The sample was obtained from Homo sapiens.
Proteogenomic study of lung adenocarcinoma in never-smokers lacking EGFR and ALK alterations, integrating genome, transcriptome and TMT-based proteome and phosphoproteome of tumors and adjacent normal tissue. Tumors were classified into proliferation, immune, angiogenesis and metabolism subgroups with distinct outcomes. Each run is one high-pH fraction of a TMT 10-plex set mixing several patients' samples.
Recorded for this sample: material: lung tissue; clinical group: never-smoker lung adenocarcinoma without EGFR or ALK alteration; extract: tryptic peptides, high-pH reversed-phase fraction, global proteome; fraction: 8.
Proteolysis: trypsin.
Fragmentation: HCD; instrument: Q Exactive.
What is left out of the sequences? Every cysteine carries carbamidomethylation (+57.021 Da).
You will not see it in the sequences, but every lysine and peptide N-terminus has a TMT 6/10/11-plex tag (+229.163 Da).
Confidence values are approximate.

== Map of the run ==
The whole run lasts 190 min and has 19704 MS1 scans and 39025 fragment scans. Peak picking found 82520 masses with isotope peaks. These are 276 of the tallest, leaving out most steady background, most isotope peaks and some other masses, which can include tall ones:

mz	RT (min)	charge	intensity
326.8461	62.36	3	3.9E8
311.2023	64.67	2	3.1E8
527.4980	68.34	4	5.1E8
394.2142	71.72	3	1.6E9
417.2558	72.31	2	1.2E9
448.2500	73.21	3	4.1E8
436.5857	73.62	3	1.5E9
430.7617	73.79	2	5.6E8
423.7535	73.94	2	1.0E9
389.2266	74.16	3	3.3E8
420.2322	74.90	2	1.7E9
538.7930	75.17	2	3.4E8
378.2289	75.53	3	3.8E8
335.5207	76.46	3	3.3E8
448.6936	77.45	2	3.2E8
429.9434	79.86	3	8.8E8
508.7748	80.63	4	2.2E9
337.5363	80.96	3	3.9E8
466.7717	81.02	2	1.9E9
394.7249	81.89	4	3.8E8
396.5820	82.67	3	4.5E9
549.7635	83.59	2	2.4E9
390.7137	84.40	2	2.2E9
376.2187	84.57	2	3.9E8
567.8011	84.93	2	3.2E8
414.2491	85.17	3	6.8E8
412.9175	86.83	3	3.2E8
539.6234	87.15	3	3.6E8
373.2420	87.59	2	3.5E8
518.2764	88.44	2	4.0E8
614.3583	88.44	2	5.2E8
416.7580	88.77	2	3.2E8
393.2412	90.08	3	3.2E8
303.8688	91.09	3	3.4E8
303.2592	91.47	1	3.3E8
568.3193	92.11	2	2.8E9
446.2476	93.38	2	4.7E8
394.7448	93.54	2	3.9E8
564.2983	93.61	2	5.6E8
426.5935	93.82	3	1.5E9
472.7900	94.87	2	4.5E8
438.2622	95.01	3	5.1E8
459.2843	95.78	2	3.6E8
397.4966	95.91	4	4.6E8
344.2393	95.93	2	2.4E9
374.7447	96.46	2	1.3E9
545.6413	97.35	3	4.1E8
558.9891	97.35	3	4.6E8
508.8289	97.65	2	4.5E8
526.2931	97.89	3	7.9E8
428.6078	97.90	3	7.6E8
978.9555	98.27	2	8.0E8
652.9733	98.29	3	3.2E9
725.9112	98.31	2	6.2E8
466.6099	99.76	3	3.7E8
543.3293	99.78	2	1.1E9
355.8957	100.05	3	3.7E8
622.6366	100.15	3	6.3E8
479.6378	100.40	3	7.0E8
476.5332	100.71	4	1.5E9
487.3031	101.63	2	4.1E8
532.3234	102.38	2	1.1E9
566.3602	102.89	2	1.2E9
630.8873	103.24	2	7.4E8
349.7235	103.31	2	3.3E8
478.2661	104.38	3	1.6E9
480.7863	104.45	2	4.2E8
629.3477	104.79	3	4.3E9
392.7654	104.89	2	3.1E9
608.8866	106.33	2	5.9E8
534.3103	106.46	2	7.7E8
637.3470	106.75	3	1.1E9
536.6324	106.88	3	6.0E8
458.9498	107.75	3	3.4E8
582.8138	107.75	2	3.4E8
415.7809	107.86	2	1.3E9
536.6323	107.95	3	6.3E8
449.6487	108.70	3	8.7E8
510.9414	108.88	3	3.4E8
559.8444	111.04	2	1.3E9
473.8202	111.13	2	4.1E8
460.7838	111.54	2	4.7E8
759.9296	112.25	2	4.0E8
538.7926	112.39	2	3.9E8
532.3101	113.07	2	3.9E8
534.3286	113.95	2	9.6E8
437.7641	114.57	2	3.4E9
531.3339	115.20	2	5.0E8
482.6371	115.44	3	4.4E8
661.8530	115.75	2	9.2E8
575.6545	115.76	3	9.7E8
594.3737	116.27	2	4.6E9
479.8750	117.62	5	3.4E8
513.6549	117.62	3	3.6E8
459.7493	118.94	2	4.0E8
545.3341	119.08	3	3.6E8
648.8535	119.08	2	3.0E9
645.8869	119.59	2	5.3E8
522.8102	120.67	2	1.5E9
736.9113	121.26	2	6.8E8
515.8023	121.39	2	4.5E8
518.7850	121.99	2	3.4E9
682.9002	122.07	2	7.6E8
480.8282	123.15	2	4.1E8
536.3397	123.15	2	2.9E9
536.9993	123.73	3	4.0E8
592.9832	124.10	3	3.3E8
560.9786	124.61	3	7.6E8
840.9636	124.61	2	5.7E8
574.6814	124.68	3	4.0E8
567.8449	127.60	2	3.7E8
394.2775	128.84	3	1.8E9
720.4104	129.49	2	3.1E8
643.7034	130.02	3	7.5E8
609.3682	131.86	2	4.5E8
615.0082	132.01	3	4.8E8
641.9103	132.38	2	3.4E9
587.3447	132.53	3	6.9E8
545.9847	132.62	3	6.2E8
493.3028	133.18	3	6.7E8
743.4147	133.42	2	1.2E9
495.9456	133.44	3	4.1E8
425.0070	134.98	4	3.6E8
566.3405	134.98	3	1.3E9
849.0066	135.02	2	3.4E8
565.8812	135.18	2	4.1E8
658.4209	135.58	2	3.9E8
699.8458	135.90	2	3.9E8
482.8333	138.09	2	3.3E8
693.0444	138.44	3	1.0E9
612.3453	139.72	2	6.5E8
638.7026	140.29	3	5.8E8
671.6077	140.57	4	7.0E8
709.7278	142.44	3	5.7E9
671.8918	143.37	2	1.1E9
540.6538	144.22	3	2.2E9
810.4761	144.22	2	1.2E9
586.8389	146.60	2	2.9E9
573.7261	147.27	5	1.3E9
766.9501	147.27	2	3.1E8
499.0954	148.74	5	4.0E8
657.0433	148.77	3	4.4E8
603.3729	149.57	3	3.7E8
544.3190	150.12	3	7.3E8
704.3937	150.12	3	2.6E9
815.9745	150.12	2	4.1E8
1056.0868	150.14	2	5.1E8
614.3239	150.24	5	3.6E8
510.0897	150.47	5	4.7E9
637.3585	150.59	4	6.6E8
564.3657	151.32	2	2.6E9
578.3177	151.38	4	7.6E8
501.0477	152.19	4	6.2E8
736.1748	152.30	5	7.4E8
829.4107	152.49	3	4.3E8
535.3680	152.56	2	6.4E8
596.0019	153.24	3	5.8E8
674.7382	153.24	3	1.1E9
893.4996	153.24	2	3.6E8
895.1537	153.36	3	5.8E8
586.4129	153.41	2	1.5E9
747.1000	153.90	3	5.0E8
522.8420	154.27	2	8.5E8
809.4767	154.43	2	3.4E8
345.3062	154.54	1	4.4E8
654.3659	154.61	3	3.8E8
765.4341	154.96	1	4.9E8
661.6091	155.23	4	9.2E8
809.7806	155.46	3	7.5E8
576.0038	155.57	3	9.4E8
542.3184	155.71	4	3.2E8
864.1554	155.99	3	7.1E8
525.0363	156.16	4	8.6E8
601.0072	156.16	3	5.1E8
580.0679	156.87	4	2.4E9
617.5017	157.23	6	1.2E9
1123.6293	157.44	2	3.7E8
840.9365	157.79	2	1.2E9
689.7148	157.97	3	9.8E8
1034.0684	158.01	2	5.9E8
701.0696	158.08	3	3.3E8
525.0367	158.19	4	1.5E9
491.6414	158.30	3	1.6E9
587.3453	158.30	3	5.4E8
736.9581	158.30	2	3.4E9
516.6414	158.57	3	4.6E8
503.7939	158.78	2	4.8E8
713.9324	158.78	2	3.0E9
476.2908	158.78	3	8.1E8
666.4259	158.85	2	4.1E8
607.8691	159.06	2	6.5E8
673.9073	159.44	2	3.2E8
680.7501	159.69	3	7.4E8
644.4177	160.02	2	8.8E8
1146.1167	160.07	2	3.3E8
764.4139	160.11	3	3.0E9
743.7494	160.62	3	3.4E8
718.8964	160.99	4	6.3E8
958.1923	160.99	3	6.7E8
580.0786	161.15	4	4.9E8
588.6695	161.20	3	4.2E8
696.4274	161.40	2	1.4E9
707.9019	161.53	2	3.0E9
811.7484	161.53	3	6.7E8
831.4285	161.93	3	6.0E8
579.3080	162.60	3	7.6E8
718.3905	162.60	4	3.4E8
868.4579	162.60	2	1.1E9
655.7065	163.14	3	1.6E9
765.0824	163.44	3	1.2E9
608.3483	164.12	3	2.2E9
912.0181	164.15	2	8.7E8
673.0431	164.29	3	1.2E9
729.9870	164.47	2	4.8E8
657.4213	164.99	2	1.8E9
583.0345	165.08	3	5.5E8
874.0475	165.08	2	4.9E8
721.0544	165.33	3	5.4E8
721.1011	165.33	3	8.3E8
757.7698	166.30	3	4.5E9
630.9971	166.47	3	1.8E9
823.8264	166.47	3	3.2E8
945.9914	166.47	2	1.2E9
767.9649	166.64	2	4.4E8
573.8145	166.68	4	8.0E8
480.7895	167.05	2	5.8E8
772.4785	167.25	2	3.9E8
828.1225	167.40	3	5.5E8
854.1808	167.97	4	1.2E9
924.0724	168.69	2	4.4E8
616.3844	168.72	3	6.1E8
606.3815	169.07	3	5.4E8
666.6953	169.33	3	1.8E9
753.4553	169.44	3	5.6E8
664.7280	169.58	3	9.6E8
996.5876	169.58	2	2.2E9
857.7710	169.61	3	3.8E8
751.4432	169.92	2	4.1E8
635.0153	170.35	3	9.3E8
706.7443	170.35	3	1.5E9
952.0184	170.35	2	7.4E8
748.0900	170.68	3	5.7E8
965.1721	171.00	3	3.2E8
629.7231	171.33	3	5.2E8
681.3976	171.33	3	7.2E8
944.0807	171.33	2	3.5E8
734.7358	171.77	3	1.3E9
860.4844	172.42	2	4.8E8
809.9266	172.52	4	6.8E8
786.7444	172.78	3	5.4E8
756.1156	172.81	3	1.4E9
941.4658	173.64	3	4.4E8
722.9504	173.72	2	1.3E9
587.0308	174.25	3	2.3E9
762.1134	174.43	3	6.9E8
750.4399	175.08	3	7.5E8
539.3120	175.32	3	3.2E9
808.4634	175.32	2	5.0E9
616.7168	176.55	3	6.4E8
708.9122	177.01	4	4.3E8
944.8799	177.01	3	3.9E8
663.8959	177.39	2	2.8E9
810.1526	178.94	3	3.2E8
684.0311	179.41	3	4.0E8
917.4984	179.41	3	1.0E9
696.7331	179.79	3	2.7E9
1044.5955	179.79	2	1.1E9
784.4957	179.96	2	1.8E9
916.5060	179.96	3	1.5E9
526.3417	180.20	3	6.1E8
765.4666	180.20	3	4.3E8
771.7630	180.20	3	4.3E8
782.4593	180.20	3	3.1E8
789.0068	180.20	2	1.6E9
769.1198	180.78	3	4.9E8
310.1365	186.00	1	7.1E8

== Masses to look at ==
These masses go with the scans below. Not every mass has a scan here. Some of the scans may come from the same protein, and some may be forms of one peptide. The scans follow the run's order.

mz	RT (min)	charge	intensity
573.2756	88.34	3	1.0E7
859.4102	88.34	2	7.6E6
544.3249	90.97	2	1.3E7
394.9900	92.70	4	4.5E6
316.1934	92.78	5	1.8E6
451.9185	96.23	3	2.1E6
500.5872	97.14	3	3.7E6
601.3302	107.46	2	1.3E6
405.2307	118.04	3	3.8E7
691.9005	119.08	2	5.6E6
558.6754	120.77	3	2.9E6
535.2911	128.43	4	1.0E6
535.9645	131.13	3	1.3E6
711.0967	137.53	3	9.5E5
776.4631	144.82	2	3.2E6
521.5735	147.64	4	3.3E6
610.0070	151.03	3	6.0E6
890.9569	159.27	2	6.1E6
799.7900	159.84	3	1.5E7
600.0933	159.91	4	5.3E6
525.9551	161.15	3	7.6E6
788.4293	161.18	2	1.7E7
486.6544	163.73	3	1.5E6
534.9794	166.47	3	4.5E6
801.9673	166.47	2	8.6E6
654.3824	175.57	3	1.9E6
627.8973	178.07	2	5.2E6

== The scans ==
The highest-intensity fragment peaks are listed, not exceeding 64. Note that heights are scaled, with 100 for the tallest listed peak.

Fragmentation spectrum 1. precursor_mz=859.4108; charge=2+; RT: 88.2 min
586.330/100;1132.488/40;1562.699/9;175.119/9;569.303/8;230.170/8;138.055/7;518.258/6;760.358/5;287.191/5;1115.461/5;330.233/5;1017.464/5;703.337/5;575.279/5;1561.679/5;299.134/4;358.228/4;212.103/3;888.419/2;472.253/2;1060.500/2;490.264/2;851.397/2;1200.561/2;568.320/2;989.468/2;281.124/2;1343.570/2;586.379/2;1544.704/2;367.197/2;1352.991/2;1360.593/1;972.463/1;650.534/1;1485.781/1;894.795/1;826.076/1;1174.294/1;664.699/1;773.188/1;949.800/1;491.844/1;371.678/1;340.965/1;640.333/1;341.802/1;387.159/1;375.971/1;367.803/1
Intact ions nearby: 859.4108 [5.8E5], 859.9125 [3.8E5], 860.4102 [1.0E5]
Assigned peaks:
m/z 175.12: y1
m/z 212.10: internal-PN
m/z 230.17: intact tag
m/z 281.12: internal-PNS-H2O
m/z 287.19: b1
m/z 299.13: internal-PNS
m/z 330.23: a2
m/z 358.23: b2
m/z 472.25: y4-NH3
m/z 490.26: a3
m/z 518.26: b3
m/z 568.32: y5-H2O
m/z 569.30: y5-NH3
m/z 575.28: b4
m/z 586.33: y5
m/z 703.34: b5
m/z 760.36: b6
m/z 888.42: b7
m/z 989.47: a8
m/z 1017.46: b8
m/z 1115.46: b9-NH3
m/z 1132.49: b9
m/z 1200.56: y11
m/z 1360.59: y12
Leading candidate: GACGQGQEDPNSLR
Conf.: 0.99
Alternatives: none in contention
Protein: Serine protease HTRA1 (HTRA1, Q92743)

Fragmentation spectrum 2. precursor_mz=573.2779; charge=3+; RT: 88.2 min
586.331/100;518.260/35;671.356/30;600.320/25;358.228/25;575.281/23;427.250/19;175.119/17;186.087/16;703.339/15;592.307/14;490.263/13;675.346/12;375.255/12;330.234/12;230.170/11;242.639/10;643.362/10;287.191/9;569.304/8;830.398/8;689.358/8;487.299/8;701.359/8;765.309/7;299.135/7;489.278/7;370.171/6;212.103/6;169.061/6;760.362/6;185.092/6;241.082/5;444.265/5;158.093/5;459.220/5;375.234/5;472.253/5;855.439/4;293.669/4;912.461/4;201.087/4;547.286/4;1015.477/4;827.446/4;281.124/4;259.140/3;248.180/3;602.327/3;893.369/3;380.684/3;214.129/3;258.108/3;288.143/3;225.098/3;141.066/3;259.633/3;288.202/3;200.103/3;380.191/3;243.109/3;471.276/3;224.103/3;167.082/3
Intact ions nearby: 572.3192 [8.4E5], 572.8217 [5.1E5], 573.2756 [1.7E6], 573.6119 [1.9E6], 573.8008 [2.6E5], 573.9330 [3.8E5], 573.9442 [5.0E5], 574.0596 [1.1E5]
The same neutral mass as scan 1, in a different charge state and at about the same time. Shared peaks include scan 1's b1, b2, b3, b4, b5, b6, y1 and y5.
Assigned peaks:
m/z 158.09: y1-NH3
m/z 175.12: y1
m/z 186.09: internal-GQ
m/z 212.10: internal-PN
m/z 230.17: intact tag
m/z 243.11: internal-GQG
m/z 258.11: internal-QE
m/z 281.12: internal-PNS-H2O
m/z 287.19: b1
m/z 288.20: y2
m/z 293.67: y5++
m/z 299.14: internal-PNS
m/z 330.23: a2
m/z 358.23: b2
m/z 375.23: y3
m/z 472.25: y4-NH3
m/z 489.28: y4
m/z 490.26: a3
m/z 518.26: b3
m/z 547.29: a4
m/z 569.30: y5-NH3
m/z 575.28: b4
m/z 586.33: y5
m/z 675.35: a5
m/z 701.36: y6
m/z 703.34: b5
m/z 760.36: b6
m/z 830.40: y7
m/z 1015.48: y9
Leading candidate: GACGQGQEDPNSLR
Conf.: 0.99
Alternatives: none in contention
Protein: Serine protease HTRA1 (HTRA1, Q92743)

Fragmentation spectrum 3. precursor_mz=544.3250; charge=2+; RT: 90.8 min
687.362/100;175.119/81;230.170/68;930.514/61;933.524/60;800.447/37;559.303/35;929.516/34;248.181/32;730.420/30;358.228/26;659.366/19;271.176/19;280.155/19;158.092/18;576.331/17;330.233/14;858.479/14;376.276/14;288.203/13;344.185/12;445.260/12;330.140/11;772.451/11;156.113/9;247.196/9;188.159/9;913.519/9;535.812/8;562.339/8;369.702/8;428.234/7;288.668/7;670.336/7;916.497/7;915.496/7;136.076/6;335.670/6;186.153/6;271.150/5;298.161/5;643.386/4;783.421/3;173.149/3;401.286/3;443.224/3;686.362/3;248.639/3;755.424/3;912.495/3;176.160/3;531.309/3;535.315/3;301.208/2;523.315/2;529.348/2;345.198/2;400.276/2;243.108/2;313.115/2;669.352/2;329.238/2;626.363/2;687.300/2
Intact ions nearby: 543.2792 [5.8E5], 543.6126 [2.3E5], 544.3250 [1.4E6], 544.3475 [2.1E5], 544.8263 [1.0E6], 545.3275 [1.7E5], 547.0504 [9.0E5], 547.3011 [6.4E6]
Assigned peaks:
m/z 158.09: y1-NH3
m/z 175.12: y1
m/z 230.17: intact tag
m/z 243.11: internal-NQ
m/z 271.18: y2-NH3
m/z 288.20: y2
m/z 330.14: internal-SNQ
m/z 330.23: a1
m/z 358.23: b1
m/z 401.29: y3
m/z 428.23: b2-NH3
m/z 443.22: internal-SNQI
m/z 445.26: b2
m/z 529.35: y4
m/z 531.31: a3
m/z 535.32: precursor-H2O++
m/z 535.81: precursor-NH3++
m/z 559.30: b3
m/z 626.36: y5-NH3
m/z 643.39: y5
m/z 659.37: a4
m/z 669.35: b4-H2O
m/z 670.34: b4-NH3
m/z 687.36: b4
m/z 730.42: y6
m/z 772.45: a5
m/z 783.42: b5-NH3
m/z 800.45: b5
Leading candidate: QSNQILR
Conf.: 0.99
Alternatives: none in contention
Protein: NF-kappa-B essential modulator (IKBKG, Q9Y6K9)

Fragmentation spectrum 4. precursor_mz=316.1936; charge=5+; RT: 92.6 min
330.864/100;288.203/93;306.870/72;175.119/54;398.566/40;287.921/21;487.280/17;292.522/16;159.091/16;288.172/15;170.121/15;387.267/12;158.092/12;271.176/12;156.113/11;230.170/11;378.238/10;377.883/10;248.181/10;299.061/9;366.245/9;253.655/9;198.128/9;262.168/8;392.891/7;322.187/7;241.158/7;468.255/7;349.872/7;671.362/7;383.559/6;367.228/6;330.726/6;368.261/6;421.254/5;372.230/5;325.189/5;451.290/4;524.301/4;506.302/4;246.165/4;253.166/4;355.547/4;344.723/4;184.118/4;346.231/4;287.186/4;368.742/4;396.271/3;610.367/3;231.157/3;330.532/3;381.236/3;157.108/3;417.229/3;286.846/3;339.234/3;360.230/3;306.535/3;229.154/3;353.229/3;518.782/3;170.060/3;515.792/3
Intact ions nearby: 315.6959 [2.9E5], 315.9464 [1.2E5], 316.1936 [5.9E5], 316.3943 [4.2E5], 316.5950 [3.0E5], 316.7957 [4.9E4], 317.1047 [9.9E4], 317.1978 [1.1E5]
Assigned peaks:
m/z 157.11: y1-H2O
m/z 158.09: y1-NH3
m/z 159.09: immonium W
m/z 175.12: y1
m/z 184.12: b1++
m/z 230.17: intact tag
m/z 253.17: b2-H2O++
m/z 253.66: b2-NH3++
m/z 262.17: b2++
m/z 271.18: y2-NH3
m/z 288.20: y2
m/z 292.52: b5+++
m/z 330.86: b6+++
m/z 339.23: a1
m/z 353.23: internal-RPV
m/z 360.23: b4++
m/z 367.23: b1
m/z 392.89: b7+++
m/z 468.26: internal-PVRD
m/z 487.28: b6-NH3++
m/z 506.30: b2-NH3
Leading candidate: HRPVRDWILR
Conf.: 0.99
Alternatives: none in contention
Protein: Mesothelin (MSLN, Q13421)

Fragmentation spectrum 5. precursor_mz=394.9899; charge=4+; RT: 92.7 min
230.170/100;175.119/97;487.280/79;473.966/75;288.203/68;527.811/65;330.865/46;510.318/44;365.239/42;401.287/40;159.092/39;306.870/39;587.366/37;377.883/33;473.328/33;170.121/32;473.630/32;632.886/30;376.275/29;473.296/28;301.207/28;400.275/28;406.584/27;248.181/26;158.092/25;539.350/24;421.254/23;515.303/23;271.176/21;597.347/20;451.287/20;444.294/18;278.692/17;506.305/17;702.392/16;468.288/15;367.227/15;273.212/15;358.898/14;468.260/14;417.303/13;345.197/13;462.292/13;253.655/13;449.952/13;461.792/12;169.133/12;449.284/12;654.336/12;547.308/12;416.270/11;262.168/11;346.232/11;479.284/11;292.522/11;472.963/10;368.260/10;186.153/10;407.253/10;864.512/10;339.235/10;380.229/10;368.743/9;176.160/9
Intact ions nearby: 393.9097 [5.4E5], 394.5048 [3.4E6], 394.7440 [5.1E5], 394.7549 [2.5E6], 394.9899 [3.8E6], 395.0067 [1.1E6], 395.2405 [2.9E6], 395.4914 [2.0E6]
Same neutral mass as scan 4, at another charge and at about the same time. The peaks in common include scan 4's b1, b2++, b5+++, b6+++, y1 and y2.
Assigned peaks:
m/z 158.09: y1-NH3
m/z 159.09: immonium W
m/z 175.12: y1
m/z 230.17: intact tag
m/z 253.66: b2-NH3++
m/z 262.17: b2++
m/z 271.18: y2-NH3
m/z 288.20: y2
m/z 292.52: b5+++
m/z 330.87: b6+++
m/z 339.24: a1
m/z 367.23: b1
m/z 401.29: y3
m/z 468.26: internal-PVRD
m/z 479.28: y7++
m/z 487.28: b6-NH3++
m/z 506.31: b2-NH3
m/z 527.81: y8++
m/z 587.37: y4
m/z 597.35: y9-NH3++
m/z 654.34: internal-PVRDW
m/z 702.39: y5
Leading candidate: HRPVRDWILR
Conf.: 0.99
Alternatives: none in contention
Protein: Mesothelin (MSLN, Q13421)

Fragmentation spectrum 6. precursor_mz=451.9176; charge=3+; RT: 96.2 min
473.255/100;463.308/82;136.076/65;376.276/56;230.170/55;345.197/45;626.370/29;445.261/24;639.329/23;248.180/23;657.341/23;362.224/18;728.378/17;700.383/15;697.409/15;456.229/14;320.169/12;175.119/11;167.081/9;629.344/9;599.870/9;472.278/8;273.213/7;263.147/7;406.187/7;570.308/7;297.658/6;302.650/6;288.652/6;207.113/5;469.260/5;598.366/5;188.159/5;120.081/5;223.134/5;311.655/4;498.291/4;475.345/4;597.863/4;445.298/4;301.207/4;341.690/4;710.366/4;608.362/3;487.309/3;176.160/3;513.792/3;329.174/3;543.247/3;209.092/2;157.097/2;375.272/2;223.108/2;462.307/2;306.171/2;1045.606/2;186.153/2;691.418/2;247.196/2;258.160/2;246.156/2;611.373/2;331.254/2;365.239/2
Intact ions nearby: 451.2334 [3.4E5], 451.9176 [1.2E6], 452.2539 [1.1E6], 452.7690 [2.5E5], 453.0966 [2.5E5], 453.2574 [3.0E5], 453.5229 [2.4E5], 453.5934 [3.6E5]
Assigned peaks:
m/z 136.08: immonium Y
m/z 230.17: intact tag
m/z 345.20: b1
m/z 376.28: y1
m/z 445.26: a2
m/z 445.30: y2-H2O
m/z 456.23: b2-NH3
m/z 463.31: y2
m/z 473.26: b2
m/z 570.31: b3
m/z 608.36: y3-H2O
m/z 626.37: y3
m/z 629.34: a4
m/z 639.33: b4-H2O
m/z 657.34: b4
m/z 697.41: y4
m/z 700.38: a5
m/z 710.37: b5-H2O
m/z 728.38: b5
Leading candidate: DQPSAYSK
Conf.: 0.99
Alternatives: none in contention
Protein: Elongation factor Ts, mitochondrial (TSFM, P43897)

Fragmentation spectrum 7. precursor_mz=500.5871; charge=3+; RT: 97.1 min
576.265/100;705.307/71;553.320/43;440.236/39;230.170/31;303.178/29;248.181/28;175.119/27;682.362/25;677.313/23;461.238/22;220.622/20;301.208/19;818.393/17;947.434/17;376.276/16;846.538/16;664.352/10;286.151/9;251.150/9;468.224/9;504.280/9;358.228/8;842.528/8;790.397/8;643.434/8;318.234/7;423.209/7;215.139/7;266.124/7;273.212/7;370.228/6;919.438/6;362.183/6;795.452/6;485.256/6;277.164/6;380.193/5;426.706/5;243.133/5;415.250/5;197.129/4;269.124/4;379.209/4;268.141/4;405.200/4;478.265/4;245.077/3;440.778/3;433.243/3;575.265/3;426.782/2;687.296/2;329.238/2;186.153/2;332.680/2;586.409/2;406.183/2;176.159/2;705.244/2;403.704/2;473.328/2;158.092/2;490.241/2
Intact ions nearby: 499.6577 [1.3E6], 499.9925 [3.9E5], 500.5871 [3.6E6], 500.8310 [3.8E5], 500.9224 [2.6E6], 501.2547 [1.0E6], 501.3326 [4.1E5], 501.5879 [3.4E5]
Assigned peaks:
m/z 158.09: y1-NH3
m/z 175.12: y1
m/z 215.14: internal-EL-CO
m/z 220.62: y3++
m/z 230.17: intact tag
m/z 243.13: internal-EL
m/z 245.08: internal-DE
m/z 251.15: internal-LH
m/z 266.12: internal-HQ
m/z 273.21: a1
m/z 277.16: y4++
m/z 286.15: y2-NH3
m/z 301.21: b1
m/z 303.18: y2
m/z 332.68: y5-H2O++
m/z 362.18: internal-ELH-H2O
m/z 379.21: internal-LHQ
m/z 380.19: internal-ELH
m/z 423.21: y3-NH3
m/z 433.24: a2
m/z 440.24: y3
m/z 461.24: b2
m/z 553.32: y4
m/z 576.27: b3
m/z 664.35: y5-H2O
m/z 677.31: a4
m/z 682.36: y5
m/z 687.30: b4-H2O
m/z 705.31: b4
m/z 790.40: a5
m/z 795.45: y6
m/z 818.39: b5
m/z 919.44: a6
m/z 947.43: b6
Leading candidate: ACDELELHQR
Conf.: 0.99
Alternatives: none in contention
Protein: Zinc finger MYND domain-containing protein 11 (ZMYND11, Q15326)

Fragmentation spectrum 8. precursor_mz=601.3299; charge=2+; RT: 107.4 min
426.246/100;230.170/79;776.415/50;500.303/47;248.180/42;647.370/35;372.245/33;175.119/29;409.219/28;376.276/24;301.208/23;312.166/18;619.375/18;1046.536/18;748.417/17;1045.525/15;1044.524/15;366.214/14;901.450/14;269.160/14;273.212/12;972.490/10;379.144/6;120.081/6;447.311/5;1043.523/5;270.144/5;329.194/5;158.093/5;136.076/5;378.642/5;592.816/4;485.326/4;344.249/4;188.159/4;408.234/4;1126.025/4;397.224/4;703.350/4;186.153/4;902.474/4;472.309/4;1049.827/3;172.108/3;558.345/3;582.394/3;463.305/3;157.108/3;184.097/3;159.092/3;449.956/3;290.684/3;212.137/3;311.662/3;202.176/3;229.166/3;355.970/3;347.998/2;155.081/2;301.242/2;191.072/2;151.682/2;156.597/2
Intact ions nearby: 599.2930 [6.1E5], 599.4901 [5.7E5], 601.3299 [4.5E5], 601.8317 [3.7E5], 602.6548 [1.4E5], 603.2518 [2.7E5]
Assigned peaks:
m/z 120.08: immonium F
m/z 155.08: internal-PG
m/z 157.11: y1-H2O
m/z 158.09: y1-NH3
m/z 175.12: y1
m/z 230.17: intact tag
m/z 273.21: a1
m/z 301.21: b1
m/z 312.17: y3-NH3
m/z 329.19: y3
m/z 344.25: a2
m/z 372.25: b2
m/z 408.23: y4-H2O
m/z 409.22: y4-NH3
m/z 426.25: y4
m/z 472.31: a3
m/z 500.30: b3
m/z 592.82: precursor-NH3++
m/z 619.38: a4
m/z 647.37: b4
m/z 748.42: a5
m/z 776.42: b5
m/z 901.45: y8
Leading candidate: AAQFEPPGR
Conf.: 0.99
Alternatives: none in contention
Protein: Low affinity immunoglobulin gamma Fc region receptor II-a (FCGR2A, P12318) (or a close relative)

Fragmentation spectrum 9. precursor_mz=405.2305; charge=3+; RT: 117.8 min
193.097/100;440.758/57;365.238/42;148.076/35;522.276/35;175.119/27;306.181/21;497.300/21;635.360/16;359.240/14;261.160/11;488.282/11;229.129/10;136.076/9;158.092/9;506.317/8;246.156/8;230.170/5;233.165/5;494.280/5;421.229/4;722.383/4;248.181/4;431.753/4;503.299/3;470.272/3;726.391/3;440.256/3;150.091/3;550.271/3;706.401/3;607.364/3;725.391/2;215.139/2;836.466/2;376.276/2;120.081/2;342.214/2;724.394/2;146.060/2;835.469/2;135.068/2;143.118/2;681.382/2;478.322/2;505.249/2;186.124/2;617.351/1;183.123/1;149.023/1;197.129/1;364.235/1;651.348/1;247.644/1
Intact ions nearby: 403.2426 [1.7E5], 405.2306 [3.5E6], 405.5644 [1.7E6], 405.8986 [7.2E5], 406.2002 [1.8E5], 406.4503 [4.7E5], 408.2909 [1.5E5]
Assigned peaks:
m/z 120.08: immonium F
m/z 136.08: immonium Y
m/z 158.09: y1-NH3
m/z 175.12: y1
m/z 230.17: intact tag
m/z 478.32: a2
m/z 506.32: b2
m/z 607.36: a3
m/z 617.35: b3-H2O
m/z 635.36: b3
m/z 835.47: b5
Leading candidate: LYESLGFR
Conf.: 0.95
Alternatives: none in contention
Protein: N-acetylaspartate synthetase (NAT8L, Q8N9F0)

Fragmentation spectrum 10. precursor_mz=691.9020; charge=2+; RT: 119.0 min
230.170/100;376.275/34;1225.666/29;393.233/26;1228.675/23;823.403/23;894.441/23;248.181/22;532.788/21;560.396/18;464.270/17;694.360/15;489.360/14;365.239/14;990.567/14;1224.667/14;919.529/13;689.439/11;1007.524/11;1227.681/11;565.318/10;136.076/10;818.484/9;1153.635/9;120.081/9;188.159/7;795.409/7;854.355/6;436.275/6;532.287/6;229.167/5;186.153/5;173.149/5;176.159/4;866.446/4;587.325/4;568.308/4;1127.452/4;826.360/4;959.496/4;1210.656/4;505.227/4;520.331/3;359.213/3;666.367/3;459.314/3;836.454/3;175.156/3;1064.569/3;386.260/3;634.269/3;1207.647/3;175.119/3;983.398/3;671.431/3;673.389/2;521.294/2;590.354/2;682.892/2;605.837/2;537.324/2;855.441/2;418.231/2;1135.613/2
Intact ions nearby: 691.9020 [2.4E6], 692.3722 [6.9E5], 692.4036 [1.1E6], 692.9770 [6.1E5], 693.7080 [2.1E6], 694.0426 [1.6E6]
Assigned peaks:
m/z 136.08: immonium Y
m/z 230.17: intact tag
m/z 365.24: a1
m/z 376.28: y1
m/z 393.23: b1
m/z 436.28: a2
m/z 464.27: b2
m/z 489.36: y2
m/z 537.32: a3
m/z 560.40: y3
m/z 565.32: b3
m/z 666.37: a4
m/z 671.43: y4-H2O
m/z 682.89: precursor-H2O++
m/z 689.44: y4
m/z 694.36: b4
m/z 795.41: a5
m/z 818.48: y5
m/z 823.40: b5
m/z 866.45: a6
m/z 894.44: b6
m/z 919.53: y6
m/z 990.57: y7
m/z 1007.52: b7
Leading candidate: YATEEALK
Conf.: 0.99
Alternatives: none in contention
Protein: Ubiquitin-conjugating enzyme E2 H (UBE2H, P62256)

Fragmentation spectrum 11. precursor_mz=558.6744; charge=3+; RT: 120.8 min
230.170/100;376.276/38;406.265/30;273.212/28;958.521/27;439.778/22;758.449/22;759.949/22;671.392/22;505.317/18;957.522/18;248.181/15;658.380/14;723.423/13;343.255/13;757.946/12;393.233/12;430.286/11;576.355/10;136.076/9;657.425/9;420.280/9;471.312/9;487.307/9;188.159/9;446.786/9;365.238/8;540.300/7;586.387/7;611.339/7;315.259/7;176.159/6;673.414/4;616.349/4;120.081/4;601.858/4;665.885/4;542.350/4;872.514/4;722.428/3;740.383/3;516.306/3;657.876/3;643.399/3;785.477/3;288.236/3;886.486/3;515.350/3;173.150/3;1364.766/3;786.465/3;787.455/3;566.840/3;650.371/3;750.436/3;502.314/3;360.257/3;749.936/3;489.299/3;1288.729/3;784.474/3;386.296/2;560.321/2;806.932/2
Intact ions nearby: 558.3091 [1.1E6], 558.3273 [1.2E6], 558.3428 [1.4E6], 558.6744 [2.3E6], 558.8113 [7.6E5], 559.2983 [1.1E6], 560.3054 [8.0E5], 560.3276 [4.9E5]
Assigned peaks:
m/z 230.17: intact tag
m/z 315.26: a1
m/z 343.26: b1
m/z 376.28: y1
m/z 471.31: b2
m/z 515.35: y2-NH3
m/z 542.35: b3
m/z 586.39: y3-NH3
m/z 601.86: y9++
m/z 643.40: a4
m/z 657.43: y4-NH3
m/z 665.89: y10++
m/z 671.39: b4
m/z 784.47: b5
m/z 785.48: y5-NH3
m/z 872.51: y6-NH3
Leading candidate: LQAEISQAARK as its M+1 isotope
Conf.: 0.99
Alternatives: none in contention
Protein: U4/U6 small nuclear ribonucleoprotein Prp3 (PRPF3, O43395)

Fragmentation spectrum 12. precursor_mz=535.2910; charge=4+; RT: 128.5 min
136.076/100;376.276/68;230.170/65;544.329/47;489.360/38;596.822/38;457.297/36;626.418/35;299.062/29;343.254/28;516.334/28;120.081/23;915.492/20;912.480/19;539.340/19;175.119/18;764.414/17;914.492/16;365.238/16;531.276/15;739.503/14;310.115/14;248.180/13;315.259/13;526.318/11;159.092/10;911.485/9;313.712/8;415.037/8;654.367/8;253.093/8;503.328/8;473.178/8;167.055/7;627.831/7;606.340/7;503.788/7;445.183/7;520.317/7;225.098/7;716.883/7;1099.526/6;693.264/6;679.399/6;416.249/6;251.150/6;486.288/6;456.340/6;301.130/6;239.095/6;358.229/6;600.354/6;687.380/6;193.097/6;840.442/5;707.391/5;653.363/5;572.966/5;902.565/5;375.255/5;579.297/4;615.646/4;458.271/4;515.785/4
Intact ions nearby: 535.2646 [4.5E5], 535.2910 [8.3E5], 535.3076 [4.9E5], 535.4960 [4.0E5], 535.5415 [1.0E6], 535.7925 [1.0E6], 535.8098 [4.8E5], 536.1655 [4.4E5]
Assigned peaks:
m/z 136.08: immonium Y
m/z 225.10: internal-DH-CO
m/z 230.17: intact tag
m/z 251.15: internal-IH
m/z 253.09: internal-DH
m/z 301.13: internal-HY
m/z 310.12: internal-GDH
m/z 313.71: y3++
m/z 315.26: a1
m/z 343.25: b1
m/z 376.28: y1
m/z 457.30: b2
m/z 473.18: internal-YGDH
m/z 489.36: y2
m/z 516.33: a3
m/z 520.32: y6++
m/z 526.32: b3-H2O
m/z 544.33: b3
m/z 606.34: y8++
m/z 626.42: y3
m/z 679.40: a4
m/z 707.39: b4
m/z 739.50: y4
m/z 764.41: b5
m/z 902.57: y5
m/z 1099.53: b8
Leading candidate: INSYGYGDHYIHIK
Conf.: 0.99
Alternatives: none in contention
Protein: DnaJ homolog subfamily A member 3, mitochondrial (DNAJA3, Q96EY1)

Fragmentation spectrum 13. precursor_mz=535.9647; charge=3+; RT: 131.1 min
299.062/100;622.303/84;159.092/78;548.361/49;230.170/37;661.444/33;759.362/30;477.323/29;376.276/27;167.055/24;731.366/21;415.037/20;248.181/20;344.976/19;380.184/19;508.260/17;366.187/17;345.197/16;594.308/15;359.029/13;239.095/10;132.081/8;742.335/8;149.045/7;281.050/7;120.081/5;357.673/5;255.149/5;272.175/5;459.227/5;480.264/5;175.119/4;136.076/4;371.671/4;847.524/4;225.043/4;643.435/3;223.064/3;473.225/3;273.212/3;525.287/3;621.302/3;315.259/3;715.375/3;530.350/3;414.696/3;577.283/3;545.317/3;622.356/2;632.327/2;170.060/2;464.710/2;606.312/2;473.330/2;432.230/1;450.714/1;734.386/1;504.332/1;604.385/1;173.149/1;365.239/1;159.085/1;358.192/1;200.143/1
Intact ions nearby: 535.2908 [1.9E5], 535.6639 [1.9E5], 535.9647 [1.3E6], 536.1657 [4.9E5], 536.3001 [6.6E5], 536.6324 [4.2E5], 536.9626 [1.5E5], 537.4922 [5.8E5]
Assigned peaks:
m/z 136.08: immonium Y
m/z 159.09: immonium W
m/z 230.17: intact tag
m/z 345.20: b1
m/z 371.67: b4-NH3++
m/z 376.28: y1
m/z 380.18: b4++
m/z 464.71: b5-NH3++
m/z 473.23: b5++
m/z 477.32: y2
m/z 480.26: a2
m/z 508.26: b2
m/z 530.35: y3-H2O
m/z 548.36: y3
m/z 594.31: a3
m/z 622.30: b3
m/z 643.44: y4-H2O
m/z 661.44: y4
m/z 731.37: a4
m/z 742.34: b4-NH3
m/z 759.36: b4
m/z 847.52: y5
Leading candidate: DYNHWLATK
Conf.: 0.99
Alternatives: none in contention
Protein: Carbamoyl-phosphate synthase [ammonia], mitochondrial (CPS1, P31327)

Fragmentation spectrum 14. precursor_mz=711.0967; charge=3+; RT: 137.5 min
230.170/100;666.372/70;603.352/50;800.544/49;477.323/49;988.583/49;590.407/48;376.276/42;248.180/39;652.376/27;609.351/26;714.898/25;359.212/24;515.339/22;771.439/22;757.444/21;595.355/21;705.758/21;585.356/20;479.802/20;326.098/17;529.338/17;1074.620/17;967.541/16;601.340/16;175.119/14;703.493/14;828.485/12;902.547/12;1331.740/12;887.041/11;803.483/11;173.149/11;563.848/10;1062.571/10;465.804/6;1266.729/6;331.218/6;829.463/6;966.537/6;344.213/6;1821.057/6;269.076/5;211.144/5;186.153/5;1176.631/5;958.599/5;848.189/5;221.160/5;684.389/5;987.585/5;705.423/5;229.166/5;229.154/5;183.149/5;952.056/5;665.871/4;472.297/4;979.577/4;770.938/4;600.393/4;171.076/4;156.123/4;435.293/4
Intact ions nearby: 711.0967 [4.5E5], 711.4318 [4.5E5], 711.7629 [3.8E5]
Assigned peaks:
m/z 183.15: internal-PI-CO
m/z 211.14: internal-PI
m/z 230.17: intact tag
m/z 331.22: a1
m/z 359.21: b1
m/z 376.28: y1
m/z 472.30: b2
m/z 477.32: y2
m/z 479.80: b4++
m/z 529.34: b5++
m/z 590.41: y3
m/z 600.39: internal-LEK
m/z 601.34: b3
m/z 609.35: b6++
m/z 666.37: b7++
m/z 703.49: y4
m/z 705.42: precursor-NH3+++
m/z 714.90: b8++
m/z 771.44: b9++
m/z 800.54: y5
m/z 887.04: y11++
m/z 958.60: b4
m/z 1074.62: y7
m/z 1331.74: b7
Leading candidate: ELEKVCNPIITK
Conf.: 0.99
Alternatives: none in contention
Protein: Heat shock cognate 71 kDa protein (HSPA8, P11142)

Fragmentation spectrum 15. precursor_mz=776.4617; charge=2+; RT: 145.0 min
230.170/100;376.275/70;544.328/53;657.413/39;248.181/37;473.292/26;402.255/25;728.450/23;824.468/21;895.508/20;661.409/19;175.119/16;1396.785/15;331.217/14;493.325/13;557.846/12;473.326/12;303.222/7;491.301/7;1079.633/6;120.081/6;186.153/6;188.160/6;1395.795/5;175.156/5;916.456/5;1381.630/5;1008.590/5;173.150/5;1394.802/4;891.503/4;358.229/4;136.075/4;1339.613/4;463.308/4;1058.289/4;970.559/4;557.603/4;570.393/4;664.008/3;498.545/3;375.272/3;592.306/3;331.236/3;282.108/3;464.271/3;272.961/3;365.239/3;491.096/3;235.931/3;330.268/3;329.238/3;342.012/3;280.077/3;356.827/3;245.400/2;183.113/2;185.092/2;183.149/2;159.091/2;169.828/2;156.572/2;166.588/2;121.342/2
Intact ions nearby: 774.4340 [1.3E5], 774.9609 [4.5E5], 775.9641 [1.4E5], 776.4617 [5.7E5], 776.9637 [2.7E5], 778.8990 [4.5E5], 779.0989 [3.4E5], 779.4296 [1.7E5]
Assigned peaks:
m/z 136.08: immonium Y
m/z 230.17: intact tag
m/z 303.22: a1
m/z 331.22: b1
m/z 376.28: y1
m/z 402.26: b2
m/z 473.29: b3
m/z 491.30: y2
m/z 544.33: b4
m/z 657.41: b5
m/z 661.41: y4
m/z 728.45: b6
m/z 824.47: y5
m/z 895.51: y6
m/z 1008.59: y7
m/z 1079.63: y8
Leading candidate: TAAALAYGLDK
Conf.: 0.50
Alternatives: TAAAIAYGLDK (prob. 0.50)
Leucine and isoleucine cannot be told apart here.
Protein: Heat shock cognate 71 kDa protein (HSPA8, P11142) (or a close relative)

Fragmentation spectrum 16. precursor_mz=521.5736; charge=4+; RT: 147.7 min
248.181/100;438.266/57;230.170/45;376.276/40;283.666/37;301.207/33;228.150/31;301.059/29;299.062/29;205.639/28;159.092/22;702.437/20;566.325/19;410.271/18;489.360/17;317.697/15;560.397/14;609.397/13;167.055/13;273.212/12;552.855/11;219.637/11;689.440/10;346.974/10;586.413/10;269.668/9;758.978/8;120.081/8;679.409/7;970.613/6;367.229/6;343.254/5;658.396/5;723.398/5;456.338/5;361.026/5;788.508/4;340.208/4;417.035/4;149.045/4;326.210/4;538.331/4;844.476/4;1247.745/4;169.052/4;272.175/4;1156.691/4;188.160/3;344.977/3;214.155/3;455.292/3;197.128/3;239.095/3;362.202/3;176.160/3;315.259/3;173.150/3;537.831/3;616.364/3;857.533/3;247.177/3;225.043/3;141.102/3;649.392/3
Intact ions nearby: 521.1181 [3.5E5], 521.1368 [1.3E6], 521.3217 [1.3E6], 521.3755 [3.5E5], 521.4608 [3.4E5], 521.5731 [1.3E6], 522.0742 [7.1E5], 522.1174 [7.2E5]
Assigned peaks: -
Leading candidate: not identified

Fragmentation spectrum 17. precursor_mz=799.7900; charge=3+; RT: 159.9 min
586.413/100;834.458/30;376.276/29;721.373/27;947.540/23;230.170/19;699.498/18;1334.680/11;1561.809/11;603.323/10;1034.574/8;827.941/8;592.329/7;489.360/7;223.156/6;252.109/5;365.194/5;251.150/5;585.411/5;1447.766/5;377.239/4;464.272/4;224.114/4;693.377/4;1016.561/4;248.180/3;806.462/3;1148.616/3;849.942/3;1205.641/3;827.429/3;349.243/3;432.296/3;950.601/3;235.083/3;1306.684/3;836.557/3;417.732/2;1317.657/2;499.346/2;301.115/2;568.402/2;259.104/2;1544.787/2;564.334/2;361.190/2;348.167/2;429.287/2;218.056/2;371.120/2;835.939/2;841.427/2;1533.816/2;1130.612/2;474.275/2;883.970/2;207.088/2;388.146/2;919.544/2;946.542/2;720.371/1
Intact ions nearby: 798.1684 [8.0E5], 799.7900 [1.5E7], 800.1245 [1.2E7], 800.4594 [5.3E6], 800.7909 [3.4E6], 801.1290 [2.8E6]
Assigned peaks:
m/z 223.16: internal-HL-CO
m/z 224.11: internal-NH-CO
m/z 230.17: intact tag
m/z 251.15: internal-HL
m/z 252.11: internal-NH
m/z 259.10: internal-SNG
m/z 301.12: internal-NGE
m/z 349.24: a1
m/z 365.19: internal-LNH
m/z 376.28: y1
m/z 377.24: b1
m/z 388.15: internal-SNGE
m/z 464.27: b2
m/z 489.36: y2
m/z 564.33: a3
m/z 568.40: y3-H2O
m/z 586.41: y3
m/z 592.33: b3
m/z 693.38: a4
m/z 699.50: y4
m/z 721.37: b4
m/z 806.46: a5
m/z 834.46: b5
m/z 836.56: y5
m/z 841.43: b13-NH3++
m/z 849.94: b13++
m/z 919.54: a6
m/z 947.54: b6
m/z 950.60: y6
m/z 1016.56: b7-H2O
m/z 1034.57: b7
m/z 1130.61: b8-H2O
m/z 1148.62: b8
m/z 1205.64: b9
m/z 1306.68: a10
m/z 1317.66: b10-NH3
m/z 1334.68: b10
m/z 1447.77: b11
m/z 1533.82: a12
m/z 1544.79: b12-NH3
m/z 1561.81: b12
Leading candidate: FSQELLSNGELNHLPLK
Conf.: 0.99
Alternatives: none in contention
Protein: Nucleolar transcription factor 1 (UBTF, P17480)

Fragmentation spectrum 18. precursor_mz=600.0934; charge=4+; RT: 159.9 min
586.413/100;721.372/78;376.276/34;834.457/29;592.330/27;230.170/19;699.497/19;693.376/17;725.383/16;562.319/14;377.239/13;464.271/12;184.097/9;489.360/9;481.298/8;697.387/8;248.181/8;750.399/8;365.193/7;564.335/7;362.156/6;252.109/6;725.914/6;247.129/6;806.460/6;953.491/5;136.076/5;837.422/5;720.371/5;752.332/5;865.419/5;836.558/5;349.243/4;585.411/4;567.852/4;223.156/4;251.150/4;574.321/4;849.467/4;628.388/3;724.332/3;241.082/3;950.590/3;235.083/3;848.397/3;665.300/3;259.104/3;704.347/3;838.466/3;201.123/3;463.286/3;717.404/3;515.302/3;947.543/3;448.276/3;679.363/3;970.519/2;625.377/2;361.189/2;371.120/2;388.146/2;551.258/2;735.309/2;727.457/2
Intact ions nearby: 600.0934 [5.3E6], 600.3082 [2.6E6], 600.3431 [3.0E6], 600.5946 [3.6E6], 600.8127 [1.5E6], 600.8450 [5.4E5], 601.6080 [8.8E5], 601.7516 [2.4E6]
The same neutral mass as scan 17, at another charge and at about the same time. Shared peaks include that scan's b4, b5, b6, y1, y2, y3, y4 and y5.
Assigned peaks:
m/z 201.12: internal-LS
m/z 223.16: internal-HL-CO
m/z 230.17: intact tag
m/z 251.15: internal-HL
m/z 252.11: internal-NH
m/z 259.10: internal-SNG
m/z 349.24: a1
m/z 365.19: internal-LNH
m/z 376.28: y1
m/z 377.24: b1
m/z 388.15: internal-SNGE
m/z 464.27: b2
m/z 489.36: y2
m/z 564.34: a3
m/z 574.32: b3-H2O
m/z 586.41: y3
m/z 592.33: b3
m/z 625.38: y9++
m/z 693.38: a4
m/z 699.50: y4
m/z 704.35: b4-NH3
m/z 717.40: y11-NH3++
m/z 721.37: b4
m/z 725.91: y11++
m/z 806.46: a5
m/z 834.46: b5
m/z 836.56: y5
m/z 947.54: b6
Leading candidate: FSQELLSNGELNHLPLK
Conf.: 0.99
Alternatives: none in contention
Protein: Nucleolar transcription factor 1 (UBTF, P17480)

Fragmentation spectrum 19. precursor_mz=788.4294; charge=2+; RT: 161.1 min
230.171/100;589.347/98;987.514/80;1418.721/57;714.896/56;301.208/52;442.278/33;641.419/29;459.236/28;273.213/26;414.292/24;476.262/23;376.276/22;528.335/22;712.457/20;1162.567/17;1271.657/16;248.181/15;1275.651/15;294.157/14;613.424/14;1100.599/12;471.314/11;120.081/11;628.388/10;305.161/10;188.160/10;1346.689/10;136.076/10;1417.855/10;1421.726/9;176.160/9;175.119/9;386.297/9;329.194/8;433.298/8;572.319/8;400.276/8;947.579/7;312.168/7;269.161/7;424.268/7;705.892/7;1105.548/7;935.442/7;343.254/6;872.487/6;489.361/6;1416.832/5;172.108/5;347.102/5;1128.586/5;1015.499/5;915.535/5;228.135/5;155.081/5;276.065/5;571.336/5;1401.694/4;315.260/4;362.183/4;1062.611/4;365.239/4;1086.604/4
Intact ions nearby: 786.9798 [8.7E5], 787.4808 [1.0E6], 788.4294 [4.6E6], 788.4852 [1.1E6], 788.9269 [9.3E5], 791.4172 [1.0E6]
Assigned peaks:
m/z 120.08: immonium F
m/z 155.08: internal-PG
m/z 228.14: internal-LGG
m/z 230.17: intact tag
m/z 273.21: a1
m/z 276.07: internal-CD
m/z 301.21: b1
m/z 305.16: y2-NH3
m/z 347.10: internal-ACD
m/z 362.18: y3-NH3
m/z 386.30: a2
m/z 414.29: b2
m/z 424.27: internal-LPGR
m/z 459.24: y4-NH3
m/z 471.31: b3
m/z 476.26: y4
m/z 528.34: b4
m/z 572.32: y5-NH3
m/z 589.35: y5
m/z 613.42: a5
m/z 641.42: b5
m/z 705.89: b12++
m/z 712.46: b6
m/z 872.49: b7
m/z 935.44: y8
m/z 987.51: b8
m/z 1100.60: b9
m/z 1105.55: y10
m/z 1162.57: y11
m/z 1275.65: y12
Leading candidate: ALGGLACDLPGRF
Conf.: 0.99
Alternatives: none in contention
Protein: Mesothelin (MSLN, Q13421)

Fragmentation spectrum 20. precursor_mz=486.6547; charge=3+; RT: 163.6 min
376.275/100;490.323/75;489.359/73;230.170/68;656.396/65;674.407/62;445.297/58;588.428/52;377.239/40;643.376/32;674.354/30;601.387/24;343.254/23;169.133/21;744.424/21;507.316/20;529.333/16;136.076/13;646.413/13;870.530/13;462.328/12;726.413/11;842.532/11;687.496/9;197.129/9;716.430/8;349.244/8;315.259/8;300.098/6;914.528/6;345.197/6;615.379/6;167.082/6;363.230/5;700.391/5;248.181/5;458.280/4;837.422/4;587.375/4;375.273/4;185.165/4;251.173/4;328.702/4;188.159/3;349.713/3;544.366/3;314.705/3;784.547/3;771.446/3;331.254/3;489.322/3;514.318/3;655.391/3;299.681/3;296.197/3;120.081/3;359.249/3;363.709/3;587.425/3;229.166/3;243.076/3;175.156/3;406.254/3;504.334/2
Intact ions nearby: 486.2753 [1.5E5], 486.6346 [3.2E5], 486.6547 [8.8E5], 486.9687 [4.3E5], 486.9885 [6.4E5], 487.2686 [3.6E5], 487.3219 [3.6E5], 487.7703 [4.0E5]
Assigned peaks:
m/z 120.08: immonium F
m/z 169.13: internal-PV-CO
m/z 197.13: internal-PV
m/z 230.17: intact tag
m/z 296.20: internal-PVV
m/z 349.24: a1
m/z 359.25: y1-NH3
m/z 376.28: y1
m/z 377.24: b1
m/z 462.33: a2
m/z 489.36: y2
m/z 490.32: b2
m/z 587.38: b3
m/z 588.43: y3
m/z 646.41: a4
m/z 656.40: b4-H2O
m/z 674.41: b4
m/z 687.50: y4
m/z 784.55: y5
m/z 842.53: a6
m/z 870.53: b6
Leading candidate: FLPSPVVIK
Conf.: 0.99
Alternatives: none in contention
Protein: Cullin-3 (CUL3, Q13618)

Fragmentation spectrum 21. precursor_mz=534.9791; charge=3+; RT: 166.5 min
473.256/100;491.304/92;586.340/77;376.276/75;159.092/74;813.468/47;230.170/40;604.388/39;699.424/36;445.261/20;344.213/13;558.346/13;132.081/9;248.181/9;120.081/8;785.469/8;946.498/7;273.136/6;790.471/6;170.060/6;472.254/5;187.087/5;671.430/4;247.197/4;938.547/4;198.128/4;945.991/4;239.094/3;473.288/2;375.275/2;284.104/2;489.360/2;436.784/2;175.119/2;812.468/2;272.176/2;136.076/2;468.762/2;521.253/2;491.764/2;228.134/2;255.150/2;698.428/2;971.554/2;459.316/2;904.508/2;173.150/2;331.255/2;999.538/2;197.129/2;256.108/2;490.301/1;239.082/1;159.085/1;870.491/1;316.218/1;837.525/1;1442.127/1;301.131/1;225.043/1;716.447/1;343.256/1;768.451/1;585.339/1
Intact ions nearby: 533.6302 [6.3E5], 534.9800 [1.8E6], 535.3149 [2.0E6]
Assigned peaks:
m/z 159.09: immonium W
m/z 228.13: internal-IN
m/z 230.17: intact tag
m/z 273.14: internal-NW-CO
m/z 301.13: internal-NW
m/z 316.22: a1
m/z 344.21: b1
m/z 376.28: y1
m/z 445.26: a2
m/z 473.26: b2
m/z 473.29: y2-H2O
m/z 491.30: y2
m/z 558.35: a3
m/z 586.34: b3
m/z 604.39: y3
m/z 671.43: a4
m/z 699.42: b4
m/z 785.47: a5
m/z 790.47: y4
m/z 813.47: b5
m/z 904.51: y5
m/z 971.55: a6
m/z 999.54: b6
Leading candidate: NEIINWLDK
Conf.: 0.99
Alternatives: none in contention
Protein: Heat shock cognate 71 kDa protein (HSPA8, P11142)

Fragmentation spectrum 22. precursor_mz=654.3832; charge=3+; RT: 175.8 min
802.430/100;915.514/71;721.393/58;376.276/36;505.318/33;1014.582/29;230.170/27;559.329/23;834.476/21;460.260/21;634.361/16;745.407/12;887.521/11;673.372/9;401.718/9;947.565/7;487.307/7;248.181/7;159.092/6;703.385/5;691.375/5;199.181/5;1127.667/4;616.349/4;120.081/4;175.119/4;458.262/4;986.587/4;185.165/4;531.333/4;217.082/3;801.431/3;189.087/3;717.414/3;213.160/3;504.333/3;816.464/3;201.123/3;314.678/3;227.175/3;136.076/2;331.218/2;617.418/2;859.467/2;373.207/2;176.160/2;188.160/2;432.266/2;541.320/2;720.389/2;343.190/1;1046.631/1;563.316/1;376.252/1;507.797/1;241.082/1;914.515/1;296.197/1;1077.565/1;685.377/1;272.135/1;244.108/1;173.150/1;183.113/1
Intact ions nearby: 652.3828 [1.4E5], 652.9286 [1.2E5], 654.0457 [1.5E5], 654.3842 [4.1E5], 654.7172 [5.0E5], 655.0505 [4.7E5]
Assigned peaks:
m/z 159.09: immonium W
m/z 183.11: internal-LS-H2O
m/z 185.17: internal-LV-CO
m/z 189.09: internal-SE-CO
m/z 199.18: internal-LL-CO
m/z 201.12: internal-LS
m/z 213.16: internal-LV
m/z 217.08: internal-SE
m/z 227.18: internal-LL
m/z 230.17: intact tag
m/z 244.11: internal-WG
m/z 331.22: b1
m/z 376.28: y1
m/z 432.27: a2
m/z 460.26: b2
m/z 487.31: y2-H2O
m/z 505.32: y2
m/z 531.33: a3
m/z 541.32: b3-H2O
m/z 559.33: b3
m/z 616.35: y3-H2O
m/z 634.36: y3
m/z 703.39: y4-H2O
m/z 717.41: a4
m/z 721.39: y4
m/z 745.41: b4
m/z 802.43: b5
m/z 816.46: y5-H2O
m/z 834.48: y5
m/z 887.52: a6
m/z 915.51: b6
m/z 947.57: y6
m/z 986.59: a7
m/z 1014.58: b7
m/z 1046.63: y7
m/z 1127.67: b8
Leading candidate: TEVWGLVLLSEEK
Conf.: 0.99
Alternatives: none in contention
Protein: WD repeat-containing protein 3 (WDR3, Q9UNX4)

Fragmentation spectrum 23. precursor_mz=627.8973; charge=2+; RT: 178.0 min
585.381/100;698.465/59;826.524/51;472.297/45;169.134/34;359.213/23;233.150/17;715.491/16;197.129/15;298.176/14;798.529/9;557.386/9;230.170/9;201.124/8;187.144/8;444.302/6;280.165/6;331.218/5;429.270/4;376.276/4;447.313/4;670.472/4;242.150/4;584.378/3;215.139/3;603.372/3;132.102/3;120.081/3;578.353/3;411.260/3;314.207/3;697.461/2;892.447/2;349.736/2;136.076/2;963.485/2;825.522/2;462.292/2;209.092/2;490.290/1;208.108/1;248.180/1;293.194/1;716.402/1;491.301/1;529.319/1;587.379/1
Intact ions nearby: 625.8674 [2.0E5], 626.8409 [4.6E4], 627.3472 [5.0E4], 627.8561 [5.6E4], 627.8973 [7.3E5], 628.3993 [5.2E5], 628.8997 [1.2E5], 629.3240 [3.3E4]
Assigned peaks:
m/z 132.10: y1
m/z 169.13: internal-PV-CO
m/z 197.13: internal-PV
m/z 201.12: internal-VT
m/z 215.14: y2-H2O
m/z 230.17: intact tag
m/z 233.15: y2
m/z 242.15: internal-LQ
m/z 280.17: internal-PVT-H2O
m/z 298.18: internal-PVT
m/z 314.21: y3-H2O
m/z 331.22: a1
m/z 359.21: b1
m/z 411.26: y4-H2O
m/z 429.27: y4
m/z 444.30: a2
m/z 472.30: b2
m/z 557.39: a3
m/z 585.38: b3
m/z 670.47: a4
m/z 698.47: b4
m/z 798.53: a5
m/z 826.52: b5
Leading candidate: ELLLQPVTI
Conf.: 0.99
Alternatives: none in contention
Protein: Actin-related protein 2/3 complex subunit 4 (ARPC4, P59998)

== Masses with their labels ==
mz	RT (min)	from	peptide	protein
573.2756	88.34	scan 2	GACGQGQEDPNSLR	HTRA1
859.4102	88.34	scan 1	GACGQGQEDPNSLR	HTRA1
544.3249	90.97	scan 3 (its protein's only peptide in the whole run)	QSNQILR	IKBKG (rests on one peptide)
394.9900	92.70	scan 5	HRPVRDWILR	MSLN
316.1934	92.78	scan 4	HRPVRDWILR	MSLN
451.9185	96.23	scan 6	DQPSAYSK	TSFM
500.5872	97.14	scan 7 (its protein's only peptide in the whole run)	ACDELELHQR	ZMYND11 (rests on one peptide)
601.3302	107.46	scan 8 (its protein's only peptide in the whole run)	AAQFEPPGR	FCGR2A (or a close relative) (rests on one peptide)
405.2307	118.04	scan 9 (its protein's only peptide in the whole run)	LYESLGFR	NAT8L (rests on one peptide)
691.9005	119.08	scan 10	YATEEALK	UBE2H
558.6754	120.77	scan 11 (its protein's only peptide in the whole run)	LQAEISQAARK as its M+1 isotope	PRPF3 (rests on one peptide)
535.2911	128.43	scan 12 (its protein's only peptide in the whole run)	INSYGYGDHYIHIK	DNAJA3 (rests on one peptide)
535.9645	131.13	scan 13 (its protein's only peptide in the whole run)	DYNHWLATK	CPS1 (rests on one peptide)
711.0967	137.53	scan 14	ELEKVCNPIITK	HSPA8
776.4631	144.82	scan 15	TAAALAYGLDK (I or L uncertain)	HSPA8 (or a close relative)
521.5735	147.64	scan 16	no label	-
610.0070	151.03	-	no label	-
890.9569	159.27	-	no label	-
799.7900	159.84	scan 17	FSQELLSNGELNHLPLK	UBTF
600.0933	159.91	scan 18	FSQELLSNGELNHLPLK	UBTF
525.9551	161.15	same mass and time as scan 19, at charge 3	ALGGLACDLPGRF	MSLN
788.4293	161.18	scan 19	ALGGLACDLPGRF	MSLN
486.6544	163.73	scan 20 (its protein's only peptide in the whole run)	FLPSPVVIK	CUL3 (rests on one peptide)
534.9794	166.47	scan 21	NEIINWLDK	HSPA8
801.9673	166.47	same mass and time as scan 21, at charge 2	NEIINWLDK	HSPA8
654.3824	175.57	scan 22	TEVWGLVLLSEEK	WDR3
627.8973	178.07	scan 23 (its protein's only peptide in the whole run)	ELLLQPVTI	ARPC4 (rests on one peptide)

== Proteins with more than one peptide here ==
- Scans 4, 5 and 19: 2 peptides of Mesothelin (MSLN, Q13421). These scans cover residues 184-196 and 564-573 of its 630 residues.
- Scans 14, 15 and 21: 3 peptides of Heat shock cognate 71 kDa protein (HSPA8, P11142). These scans cover residues 177-187, 575-583 and 598-609 of its 646 residues. 1 of the peptides could also come from a close relative.